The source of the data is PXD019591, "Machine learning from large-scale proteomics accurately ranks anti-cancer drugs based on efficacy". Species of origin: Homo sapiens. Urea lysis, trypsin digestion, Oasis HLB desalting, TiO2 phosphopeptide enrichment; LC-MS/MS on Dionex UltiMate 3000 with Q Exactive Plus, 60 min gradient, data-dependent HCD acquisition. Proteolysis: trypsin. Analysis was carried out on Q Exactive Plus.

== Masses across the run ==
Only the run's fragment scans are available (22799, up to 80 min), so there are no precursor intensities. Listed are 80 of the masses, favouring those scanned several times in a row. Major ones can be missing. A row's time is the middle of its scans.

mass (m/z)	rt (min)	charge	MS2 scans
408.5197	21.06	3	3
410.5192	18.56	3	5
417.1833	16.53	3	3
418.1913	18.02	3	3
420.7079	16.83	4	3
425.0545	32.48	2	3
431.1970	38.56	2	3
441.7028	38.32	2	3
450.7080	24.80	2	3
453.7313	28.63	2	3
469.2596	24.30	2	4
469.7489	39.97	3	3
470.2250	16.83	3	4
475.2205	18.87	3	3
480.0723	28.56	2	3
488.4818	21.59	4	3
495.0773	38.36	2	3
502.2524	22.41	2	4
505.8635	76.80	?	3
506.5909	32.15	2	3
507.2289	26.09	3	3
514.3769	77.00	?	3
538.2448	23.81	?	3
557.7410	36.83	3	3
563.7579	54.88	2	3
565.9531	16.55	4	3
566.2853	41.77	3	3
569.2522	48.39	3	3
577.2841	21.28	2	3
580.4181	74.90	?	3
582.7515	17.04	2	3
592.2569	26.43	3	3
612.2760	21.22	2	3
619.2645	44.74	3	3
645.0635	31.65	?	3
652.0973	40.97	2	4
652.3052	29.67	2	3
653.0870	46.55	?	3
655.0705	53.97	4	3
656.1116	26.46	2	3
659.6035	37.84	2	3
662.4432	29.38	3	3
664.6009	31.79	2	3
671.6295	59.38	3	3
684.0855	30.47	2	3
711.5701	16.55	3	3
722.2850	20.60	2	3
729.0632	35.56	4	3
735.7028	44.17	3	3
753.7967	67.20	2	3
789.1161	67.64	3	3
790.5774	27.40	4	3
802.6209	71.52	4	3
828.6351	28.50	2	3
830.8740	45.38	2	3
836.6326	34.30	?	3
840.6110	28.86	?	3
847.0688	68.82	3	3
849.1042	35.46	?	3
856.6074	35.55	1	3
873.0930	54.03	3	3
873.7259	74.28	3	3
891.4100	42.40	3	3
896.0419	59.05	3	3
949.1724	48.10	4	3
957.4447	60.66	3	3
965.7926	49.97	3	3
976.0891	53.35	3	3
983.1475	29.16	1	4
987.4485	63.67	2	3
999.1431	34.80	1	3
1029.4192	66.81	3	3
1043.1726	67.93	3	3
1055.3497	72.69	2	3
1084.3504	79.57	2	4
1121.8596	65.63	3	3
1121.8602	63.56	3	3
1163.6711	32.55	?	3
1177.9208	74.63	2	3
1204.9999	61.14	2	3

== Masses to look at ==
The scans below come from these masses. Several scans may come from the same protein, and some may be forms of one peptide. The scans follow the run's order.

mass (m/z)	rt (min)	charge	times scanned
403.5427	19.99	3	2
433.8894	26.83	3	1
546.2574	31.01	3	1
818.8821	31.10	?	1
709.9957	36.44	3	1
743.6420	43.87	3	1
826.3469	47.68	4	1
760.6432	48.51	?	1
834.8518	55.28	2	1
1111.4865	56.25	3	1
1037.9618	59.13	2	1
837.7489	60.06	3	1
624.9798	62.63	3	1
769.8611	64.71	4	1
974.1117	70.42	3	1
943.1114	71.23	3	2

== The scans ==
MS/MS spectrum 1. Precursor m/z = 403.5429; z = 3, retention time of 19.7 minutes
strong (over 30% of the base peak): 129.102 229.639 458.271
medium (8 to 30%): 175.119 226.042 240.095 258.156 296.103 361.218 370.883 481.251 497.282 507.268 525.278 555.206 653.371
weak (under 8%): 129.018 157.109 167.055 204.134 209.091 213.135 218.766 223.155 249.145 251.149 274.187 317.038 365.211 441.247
Peptide call: RTPS(+79.97)TKPSVR
Probability correct: 65%
Close rivals: RTPST(+79.97)KPSVR (30%)
The site of the modification is ambiguous.
Protein: Protein MTSS 1 (MTSS1, O43312)
Fragment annotation for the leading candidate:
y1 175.119
y2 274.187
y3 361.218
y4 458.271
y4^2 229.639
b2 258.156
y1-H2O 157.109
y4-NH3 441.247
b5-H3PO4 525.278
b6-H3PO4 653.371
precursor-H3PO4^3 370.883

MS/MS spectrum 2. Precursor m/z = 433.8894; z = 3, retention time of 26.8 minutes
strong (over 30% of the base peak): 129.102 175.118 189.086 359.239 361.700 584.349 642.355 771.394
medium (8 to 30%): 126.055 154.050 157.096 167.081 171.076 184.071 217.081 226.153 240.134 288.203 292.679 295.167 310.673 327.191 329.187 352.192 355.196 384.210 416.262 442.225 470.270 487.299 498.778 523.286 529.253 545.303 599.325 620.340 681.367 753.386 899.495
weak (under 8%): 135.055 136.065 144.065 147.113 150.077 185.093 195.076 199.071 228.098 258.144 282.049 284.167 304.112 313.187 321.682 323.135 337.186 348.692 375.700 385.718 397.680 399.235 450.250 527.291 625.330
Peptide call: SESPKEPEQLR
Probability correct: 99%
Protein: Heterogeneous nuclear ribonucleoprotein A1 (HNRNPA1, P09651) (or a close relative)
Fragment annotation:
y1 175.118
y2 288.203
y3 416.262
y4 545.303
y5 642.355
y5^2 321.682
y6 771.394
y7 899.495
y7^2 450.250
y8^2 498.778
b2 217.081
b3 304.112
y3-NH3 399.235
y4-H2O 527.291
y5-NH3 625.330
y6-H2O 753.386
b2-H2O 199.071
a2 189.086
internal-SPK 313.187
internal-PKE-H2O 337.186
internal-PKE 355.196

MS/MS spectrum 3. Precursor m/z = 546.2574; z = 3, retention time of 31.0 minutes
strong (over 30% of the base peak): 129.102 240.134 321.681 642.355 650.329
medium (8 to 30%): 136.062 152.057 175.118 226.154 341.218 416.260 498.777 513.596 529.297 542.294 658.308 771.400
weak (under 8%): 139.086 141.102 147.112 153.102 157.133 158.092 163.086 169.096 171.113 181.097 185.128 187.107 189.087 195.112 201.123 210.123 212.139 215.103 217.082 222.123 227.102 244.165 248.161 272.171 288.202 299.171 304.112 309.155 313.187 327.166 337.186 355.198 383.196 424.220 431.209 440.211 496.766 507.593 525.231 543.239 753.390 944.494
Against scan 2, the neutral mass is about 337.10 Da heavier. Recurring here: scan 2's y1, y2, y3, y5, y5^2, y6 and y8^2.
Peptide call: (+42.01)-S(+79.97)KSESPKEPEQLR
Probability correct: 95%
Protein: Heterogeneous nuclear ribonucleoprotein A1 (HNRNPA1, P09651) (or a close relative)
Fragment annotation:
y1 175.118
y2 288.202
y3 416.260
y5 642.355
y5^2 321.681
y6 771.400
y8^2 498.777
y9^2 542.294
y11^2 650.329
y1-NH3 158.092
y6-H2O 753.390
b2-H3PO4 240.134
b3-H3PO4 327.166
b5-H3PO4 543.239
precursor-H3PO4^3 513.596
internal-SE-CO 189.087
internal-SE 217.082
internal-PK 226.154
internal-EP 227.102
internal-SES 304.112
internal-SPK 313.187
internal-PKE-H2O 337.186
internal-PKE 355.198

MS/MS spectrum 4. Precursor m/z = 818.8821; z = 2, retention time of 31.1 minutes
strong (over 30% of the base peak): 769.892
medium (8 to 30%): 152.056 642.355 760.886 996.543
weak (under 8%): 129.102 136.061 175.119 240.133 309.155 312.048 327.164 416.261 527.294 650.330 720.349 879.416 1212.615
Same neutral mass as scan 3, in a different charge state and at about the same time. Recurring here: scan 3's y1, y3, y5 and y11^2.
Peptide call: (+42.01)-S(+79.97)KSESPKEPEQLR
Probability correct: 95%
Protein: Heterogeneous nuclear ribonucleoprotein A1 (HNRNPA1, P09651) (or a close relative)
Fragment annotation:
y1 175.119
y3 416.261
y5 642.355
y8 996.543
y10 1212.615
y11^2 650.330
y4-H2O 527.294
b2-H3PO4 240.133
b3-H3PO4 327.164
precursor-H3PO4^2 769.892

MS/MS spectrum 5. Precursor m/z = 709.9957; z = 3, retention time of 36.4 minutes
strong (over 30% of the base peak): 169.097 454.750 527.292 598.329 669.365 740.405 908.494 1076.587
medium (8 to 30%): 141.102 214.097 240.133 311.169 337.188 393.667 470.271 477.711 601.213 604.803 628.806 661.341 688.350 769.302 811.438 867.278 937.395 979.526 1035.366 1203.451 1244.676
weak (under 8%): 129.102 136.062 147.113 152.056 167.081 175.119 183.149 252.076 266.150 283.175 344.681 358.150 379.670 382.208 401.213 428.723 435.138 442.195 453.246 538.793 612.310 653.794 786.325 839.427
Peptide call: QRS(+79.97)PS(+79.97)PAPAPAPAAAAGPPTR
Probability correct: 99%
Protein: Splicing factor, arginine/serine-rich 19 (SCAF1, Q9H7N4)
Fragment annotation:
y1 175.119
y4 470.271
y5 527.292
y6 598.329
y7 669.365
y8 740.405
y9 811.438
y10 908.494
y10^2 454.750
y11 979.526
y12 1076.587
y12^2 538.793
y14 1244.676
y4-NH3 453.246
b3-NH3 435.138
b6-H3PO4^2 358.150
b7-H3PO4 786.325
b7-NH3 867.278
b7-H3PO4^2 393.667
b8-H3PO4^2 442.195
b9-NH3 1035.366
b9-H3PO4^2 477.711
b11-NH3 1203.451
internal-PA-CO 141.102
internal-PA 169.097
internal-APA 240.133
internal-PAP 266.150
internal-APAA 311.169
internal-PAPA 337.188
internal-PAAAA 382.208

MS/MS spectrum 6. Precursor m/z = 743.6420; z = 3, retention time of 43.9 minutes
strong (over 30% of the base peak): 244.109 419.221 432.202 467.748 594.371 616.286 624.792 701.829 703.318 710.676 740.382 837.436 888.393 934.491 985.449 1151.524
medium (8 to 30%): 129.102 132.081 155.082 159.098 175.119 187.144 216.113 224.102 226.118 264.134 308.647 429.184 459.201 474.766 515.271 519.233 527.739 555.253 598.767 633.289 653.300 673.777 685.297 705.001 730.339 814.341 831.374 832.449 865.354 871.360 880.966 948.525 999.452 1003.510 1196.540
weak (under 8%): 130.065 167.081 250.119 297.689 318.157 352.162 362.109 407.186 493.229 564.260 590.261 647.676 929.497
Peptide call: GWGQQDGPGPPS(+79.97)PGQSPSPC(+57.02)R
Probability correct: 99%
Protein: Capping protein, Arp2/3 and myosin-I linker protein 2 (CARMIL2, Q6F5E8)
Fragment annotation:
y1 175.119
y3 432.202
y4 519.233
y5 616.286
y5^2 308.647
y6 703.318
y6^2 352.162
y7 831.374
y8 888.393
y9 985.449
y9^2 493.229
y12^2 673.777
b2 244.109
b4 429.184
y7-NH3 814.341
y7-H2O^2 407.186
y10-H3PO4^2 527.739
y11-H3PO4 1151.524
y12-H3PO4^2 624.792
y13-H3PO4^2 653.300
y14-H3PO4^2 701.829
y15-H3PO4^2 730.339
b9-H2O 865.354
a2 216.113
internal-GP 155.082
internal-PPS(+79.97) 362.109

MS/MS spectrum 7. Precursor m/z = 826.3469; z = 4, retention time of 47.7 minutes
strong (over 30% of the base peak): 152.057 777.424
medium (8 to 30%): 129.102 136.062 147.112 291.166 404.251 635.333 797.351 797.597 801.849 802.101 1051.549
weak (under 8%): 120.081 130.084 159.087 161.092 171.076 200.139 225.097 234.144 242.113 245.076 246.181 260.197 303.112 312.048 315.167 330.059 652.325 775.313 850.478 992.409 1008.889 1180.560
Peptide call: KADEESDSQMS(+79.97)PSHSSTDDHSNWFIIGSK
Probability correct: 50%
Close rivals: KADEESDSQMSPS(+79.97)HSSTDDHSNWFIIGSK (10%); KADEESDSQMSPSHS(+79.97)STDDHSNWFIIGSK (10%); KADEESDSQMSPSHSS(+79.97)TDDHSNWFIIGSK (10%)
The site of the modification is ambiguous.
Protein: Transcription factor SPT20 homolog (SUPT20H, Q8NEM7), if the peptide is right
Fragment annotation for the leading candidate:
y1 147.112
y2 234.144
y3 291.166
y4 404.251
y7 850.478
y9 1051.549
y11^2 652.325
b2 200.139
b3 315.167
b7 775.313
y1-H2O 129.102
y1-NH3 130.084
b19-H3PO4^2 1008.889
precursor-H3PO4^4 801.849
immonium F 120.081
precursor-H3PO4^4 iso1 802.101

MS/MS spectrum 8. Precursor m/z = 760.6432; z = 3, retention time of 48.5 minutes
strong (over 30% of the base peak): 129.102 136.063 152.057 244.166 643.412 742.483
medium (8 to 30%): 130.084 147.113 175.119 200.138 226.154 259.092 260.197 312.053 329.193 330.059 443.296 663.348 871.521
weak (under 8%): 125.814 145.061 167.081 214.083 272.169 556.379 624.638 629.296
Peptide call: SGS(+79.97)PS(+79.97)DNSGAEEMEVSLAKPK
Probability correct: 40%
Close rivals: SGS(+79.97)PSDNS(+79.97)GAEEMEVSLAKPK (40%); SGSPS(+79.97)DNS(+79.97)GAEEMEVSLAKPK (5%)
The site of the modification is ambiguous.
Protein: RAC-alpha serine/threonine-protein kinase (AKT1, P31749)
Fragment annotation for the leading candidate:
y1 147.113
y2 244.166
y4 443.296
y5 556.379
y6 643.412
y7 742.483
y8 871.521
b2 145.061
y1-H2O 129.102
y1-NH3 130.084
y2-H2O 226.154
b3-H3PO4 214.083

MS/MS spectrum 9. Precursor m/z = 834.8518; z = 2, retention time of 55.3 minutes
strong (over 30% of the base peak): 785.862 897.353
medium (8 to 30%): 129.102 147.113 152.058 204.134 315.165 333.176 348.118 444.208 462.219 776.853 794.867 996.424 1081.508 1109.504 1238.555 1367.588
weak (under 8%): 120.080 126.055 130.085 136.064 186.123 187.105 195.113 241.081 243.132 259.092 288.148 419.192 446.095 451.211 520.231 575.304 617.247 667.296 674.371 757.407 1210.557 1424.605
Peptide call: RMYS(+79.97)FDDVLEEGK
Probability correct: 99%
Protein: LIM domain only protein 7 (LMO7, Q8WWI1)
Fragment annotation:
y1 147.113
y2 204.134
y3 333.176
y4 462.219
y5 575.304
y6 674.371
b2 288.148
b3 451.211
y1-H2O 129.102
y1-NH3 130.085
y2-H2O 186.123
y2-NH3 187.105
y3-H2O 315.165
y4-H2O 444.208
b4-H3PO4 520.231
b5-H3PO4 667.296
b7-H3PO4 897.353
b8-H3PO4 996.424
b9-H3PO4 1109.504
b10-H3PO4 1238.555
b11-H3PO4 1367.588
b12-H3PO4 1424.605
precursor-H3PO4^2 785.862
internal-EE-H2O 241.081
internal-LE 243.132
internal-EE 259.092
immonium F 120.080

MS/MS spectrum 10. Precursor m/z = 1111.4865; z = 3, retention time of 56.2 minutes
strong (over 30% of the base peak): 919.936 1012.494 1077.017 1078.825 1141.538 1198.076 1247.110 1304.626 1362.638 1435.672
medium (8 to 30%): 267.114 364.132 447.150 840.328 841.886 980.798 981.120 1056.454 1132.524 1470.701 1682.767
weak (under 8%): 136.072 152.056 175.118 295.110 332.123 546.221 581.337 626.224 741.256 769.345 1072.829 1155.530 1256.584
Peptide call: MYS(+79.97)FDDVLEEGKRPPTMTVSEASYQSER
Probability correct: 99%
Protein: LIM domain only protein 7 (LMO7, Q8WWI1)
Fragment annotation:
y1 175.118
y6 769.345
y9 1056.454
y10 1155.530
y15 1682.767
y15^2 841.886
y16^2 919.936
y18^2 1012.494
y19^2 1077.017
y20^2 1141.538
y21^2 1198.076
y24^2 1362.638
b2 295.110
y20-H2O^2 1132.524
b3-H3PO4 364.132
b5-H3PO4 626.224
b6-H3PO4 741.256
b7-H3PO4 840.328
a2 267.114
precursor-H3PO4^3 1078.825

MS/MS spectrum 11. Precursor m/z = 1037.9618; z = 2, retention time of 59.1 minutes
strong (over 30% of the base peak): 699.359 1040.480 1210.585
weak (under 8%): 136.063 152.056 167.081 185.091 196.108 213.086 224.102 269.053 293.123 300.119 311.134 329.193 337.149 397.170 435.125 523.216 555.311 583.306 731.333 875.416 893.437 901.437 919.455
Peptide call: TS(+79.97)PSPDSLGLPEDPC(+57.02)LGPR
Probability correct: 70%
Close rivals: TSPS(+79.97)PDSLGLPEDPC(+57.02)LGPR (10%); T(+79.97)SPSPDSLGLPEDPC(+57.02)LGPR (10%)
The site of the modification is ambiguous.
Protein: Capping protein, Arp2/3 and myosin-I linker protein 2 (CARMIL2, Q6F5E8)
Fragment annotation for the leading candidate:
y3 329.193
y6 699.359
y9 1040.480
y11 1210.585
b2 269.053
b4-H2O 435.125
internal-PS-H2O 167.081
internal-PS 185.091
internal-PD 213.086
internal-SPD 300.119
internal-PSPD 397.170
internal-PDSLGL 583.306

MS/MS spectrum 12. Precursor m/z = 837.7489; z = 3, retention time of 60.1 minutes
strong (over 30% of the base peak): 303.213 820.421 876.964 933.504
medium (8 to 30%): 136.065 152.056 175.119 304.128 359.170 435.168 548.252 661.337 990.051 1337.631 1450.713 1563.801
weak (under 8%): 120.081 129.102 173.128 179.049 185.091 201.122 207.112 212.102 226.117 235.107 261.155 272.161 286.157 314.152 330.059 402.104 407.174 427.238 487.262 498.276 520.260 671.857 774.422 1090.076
Peptide call: AYS(+79.97)MILLPAEEEATLGARPDKR
Probability correct: 90%
Protein: Capping protein, Arp2/3 and myosin-I linker protein 2 (CARMIL2, Q6F5E8)
Fragment annotation:
y1 175.119
y2 303.213
y12^2 671.857
y15^2 820.421
y16^2 876.964
y17^2 933.504
y18^2 990.051
b2 235.107
b3 402.104
y20-H3PO4^2 1090.076
b3-H3PO4 304.128
b4-H3PO4 435.168
b5-H3PO4 548.252
b6-H3PO4 661.337
b7-H3PO4 774.422
a2 207.112
internal-TLG 272.161

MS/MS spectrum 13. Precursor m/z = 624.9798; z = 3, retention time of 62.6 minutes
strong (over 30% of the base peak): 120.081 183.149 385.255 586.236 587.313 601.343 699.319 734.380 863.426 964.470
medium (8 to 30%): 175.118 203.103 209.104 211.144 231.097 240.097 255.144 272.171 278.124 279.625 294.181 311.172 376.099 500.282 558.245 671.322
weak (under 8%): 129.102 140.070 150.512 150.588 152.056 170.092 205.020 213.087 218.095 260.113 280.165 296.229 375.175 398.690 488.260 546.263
Peptide call: HAS(+79.97)PILPITEFSDIPR
Probability correct: 99%
Protein: Lamina-associated polypeptide 2, isoforms beta/gamma (TMPO, P42167)
Fragment annotation:
y1 175.118
y2 272.171
y3 385.255
y4 500.282
y5 587.313
y6 734.380
y7 863.426
y8 964.470
b2 209.104
b3 376.099
b5 586.236
b6 699.319
b7^2 398.690
y2-NH3 255.144
b3-H3PO4 278.124
b4-H3PO4 375.175
b5-H3PO4 488.260
b6-H3PO4 601.343
a5 558.245
a6 671.322
internal-PI-CO 183.149
internal-TE-CO 203.103
internal-PI 211.144
internal-TE-H2O 213.087
internal-TE 231.097
immonium F 120.081

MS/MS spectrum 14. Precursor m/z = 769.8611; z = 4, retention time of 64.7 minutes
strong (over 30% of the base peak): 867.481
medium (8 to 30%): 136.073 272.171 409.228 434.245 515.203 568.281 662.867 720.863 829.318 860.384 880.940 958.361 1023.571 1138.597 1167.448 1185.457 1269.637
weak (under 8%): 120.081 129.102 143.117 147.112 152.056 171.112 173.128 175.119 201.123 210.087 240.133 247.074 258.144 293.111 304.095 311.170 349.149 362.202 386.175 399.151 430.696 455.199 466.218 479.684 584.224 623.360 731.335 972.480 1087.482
Peptide call: RNDS(+79.97)IYEASSLYGISAMDGVPFTLHPR
Probability correct: 99%
Protein: Multivesicular body subunit 12A (MVB12A, Q96EY5)
Fragment annotation:
y1 175.119
y2 272.171
y3 409.228
y5 623.360
y7 867.481
y7^2 434.245
y9 1023.571
y10 1138.597
y11 1269.637
y16^2 880.940
b3 386.175
b6 829.318
b7 958.361
b7^2 479.684
b8^2 515.203
y18-NH3^2 972.480
b4-H3PO4 455.199
b5-H3PO4 568.281
b7-H3PO4 860.384
b7-H3PO4^2 430.696
b8-H3PO4^2 466.218
b10-H2O 1185.457
internal-GI-CO 143.117
internal-GI 171.112
internal-SL-CO 173.128
internal-SL 201.123
internal-GIS-H2O 240.133
internal-MD 247.074
internal-GIS 258.144
internal-YE 293.111
internal-MDG 304.095
immonium F 120.081
immonium Y 136.073

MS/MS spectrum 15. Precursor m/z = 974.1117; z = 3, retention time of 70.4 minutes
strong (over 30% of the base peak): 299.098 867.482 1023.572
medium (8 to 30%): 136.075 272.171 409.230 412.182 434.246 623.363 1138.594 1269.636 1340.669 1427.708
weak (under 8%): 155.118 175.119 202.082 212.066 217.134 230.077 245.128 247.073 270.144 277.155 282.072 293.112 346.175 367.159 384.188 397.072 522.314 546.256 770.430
Relative to scan 14, this peptide measures about 156.10 Da lighter. Recurring here: scan 14's y2, y3, y5, y7, y7^2, y9, y10 and y11. Shifted by that mass: scan 14's b3 to 230.077 (b2 here).
Peptide call: NDS(+79.97)IYEASSLYGISAMDGVPFTLHPR
Probability correct: 85%
Close rivals: NDSIYEASS(+79.97)LYGISAMDGVPFTLHPR (5%); NDSIYEAS(+79.97)SLYGISAMDGVPFTLHPR (5%)
The site of the modification is ambiguous.
Protein: Multivesicular body subunit 12A (MVB12A, Q96EY5)
Fragment annotation for the leading candidate:
y1 175.119
y2 272.171
y3 409.230
y4 522.314
y5 623.363
y6 770.430
y7 867.482
y7^2 434.246
y9 1023.572
y10 1138.594
y11 1269.636
y12 1340.669
y13 1427.708
b2 230.077
b3 397.072
b2-H2O 212.066
b3-H3PO4 299.098
b4-H3PO4 412.182
a2 202.082
internal-PF-CO 217.134
internal-PF 245.128
internal-MD 247.073
internal-IY 277.155
internal-YE 293.112
internal-PFT 346.175
immonium Y 136.075

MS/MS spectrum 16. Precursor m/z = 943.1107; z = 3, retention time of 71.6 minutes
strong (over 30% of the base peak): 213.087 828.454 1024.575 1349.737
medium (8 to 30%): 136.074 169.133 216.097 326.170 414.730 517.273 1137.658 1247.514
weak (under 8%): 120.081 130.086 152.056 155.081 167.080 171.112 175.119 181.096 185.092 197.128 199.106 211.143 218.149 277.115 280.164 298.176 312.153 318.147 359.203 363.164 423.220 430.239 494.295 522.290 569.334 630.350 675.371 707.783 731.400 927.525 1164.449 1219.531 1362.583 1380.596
Peptide call: SQFFEQGSSDS(+79.97)VVPDLPVPTISAPSR
Probability correct: 45%
Close rivals: SQFFEQGS(+79.97)SDSVVPDLPVPTISAPSR (30%); SQFFEQGSS(+79.97)DSVVPDLPVPTISAPSR (25%)
The site of the modification is ambiguous.
Protein: LIM domain only protein 7 (LMO7, Q8WWI1)
Fragment annotation for the leading candidate:
y1 175.119
y3 359.203
y4 430.239
y5 517.273
y6 630.350
y7 731.400
y8 828.454
y8^2 414.730
y9 927.525
y10 1024.575
y11 1137.658
y11^2 569.334
y13 1349.737
y13^2 675.371
b2 216.097
b3 363.164
b13-H3PO4 1380.596
internal-PS-H2O 167.080
internal-VP-CO 169.133
internal-PT-CO 171.112
internal-PT-H2O 181.096
internal-PS 185.092
internal-VP 197.128
internal-PT 199.106
internal-LP 211.143
internal-PD 213.087
internal-FE 277.115
internal-VPT-H2O 280.164
internal-VPT 298.176
internal-VPD 312.153
internal-PDL 326.170
internal-PDLP 423.220
internal-PDLPV 522.290
immonium F 120.081

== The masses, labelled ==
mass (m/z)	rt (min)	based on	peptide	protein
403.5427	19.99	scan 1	RTPS(+79.97)TKPSVR (site uncertain)	MTSS1
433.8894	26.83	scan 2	SESPKEPEQLR	HNRNPA1 (or a close relative)
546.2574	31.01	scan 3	(+42.01)-S(+79.97)KSESPKEPEQLR	HNRNPA1 (or a close relative)
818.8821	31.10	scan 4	(+42.01)-S(+79.97)KSESPKEPEQLR	HNRNPA1 (or a close relative)
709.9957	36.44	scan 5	QRS(+79.97)PS(+79.97)PAPAPAPAAAAGPPTR	SCAF1
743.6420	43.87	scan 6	GWGQQDGPGPPS(+79.97)PGQSPSPC(+57.02)R	CARMIL2
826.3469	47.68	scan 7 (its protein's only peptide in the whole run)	KADEESDSQMS(+79.97)PSHSSTDDHSNWFIIGSK (only a guess)	SUPT20H, if the peptide is right (rests on one peptide)
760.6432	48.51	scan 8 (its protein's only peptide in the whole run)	SGS(+79.97)PS(+79.97)DNSGAEEMEVSLAKPK (site uncertain)	AKT1 (rests on one peptide)
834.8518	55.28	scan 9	RMYS(+79.97)FDDVLEEGK	LMO7
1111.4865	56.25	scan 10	MYS(+79.97)FDDVLEEGKRPPTMTVSEASYQSER	LMO7
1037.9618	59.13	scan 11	TS(+79.97)PSPDSLGLPEDPC(+57.02)LGPR (site uncertain)	CARMIL2
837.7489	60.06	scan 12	AYS(+79.97)MILLPAEEEATLGARPDKR	CARMIL2
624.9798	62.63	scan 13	HAS(+79.97)PILPITEFSDIPR	TMPO
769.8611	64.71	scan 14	RNDS(+79.97)IYEASSLYGISAMDGVPFTLHPR	MVB12A
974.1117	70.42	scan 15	NDS(+79.97)IYEASSLYGISAMDGVPFTLHPR (site uncertain)	MVB12A
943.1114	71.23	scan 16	SQFFEQGSSDS(+79.97)VVPDLPVPTISAPSR (site uncertain)	LMO7

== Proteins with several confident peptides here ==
- Scans 2, 3 and 4: 2 peptides of Heterogeneous nuclear ribonucleoprotein A1 (HNRNPA1, P09651). These scans cover residues 2-14 of its 372 residues. Each could also come from a close relative.
- Scans 6, 11 and 12: 3 peptides of Capping protein, Arp2/3 and myosin-I linker protein 2 (CARMIL2, Q6F5E8). These scans cover residues 1174-1195 and 1304-1343 of its 1435 residues.
- Scans 9, 10 and 16: 3 peptides of LIM domain only protein 7 (LMO7, Q8WWI1). These scans cover residues 802-830 and 1197-1222 of its 1683 residues.
- Scans 14 and 15: 2 peptides of Multivesicular body subunit 12A (MVB12A, Q96EY5). These scans cover residues 199-225 of its 273 residues.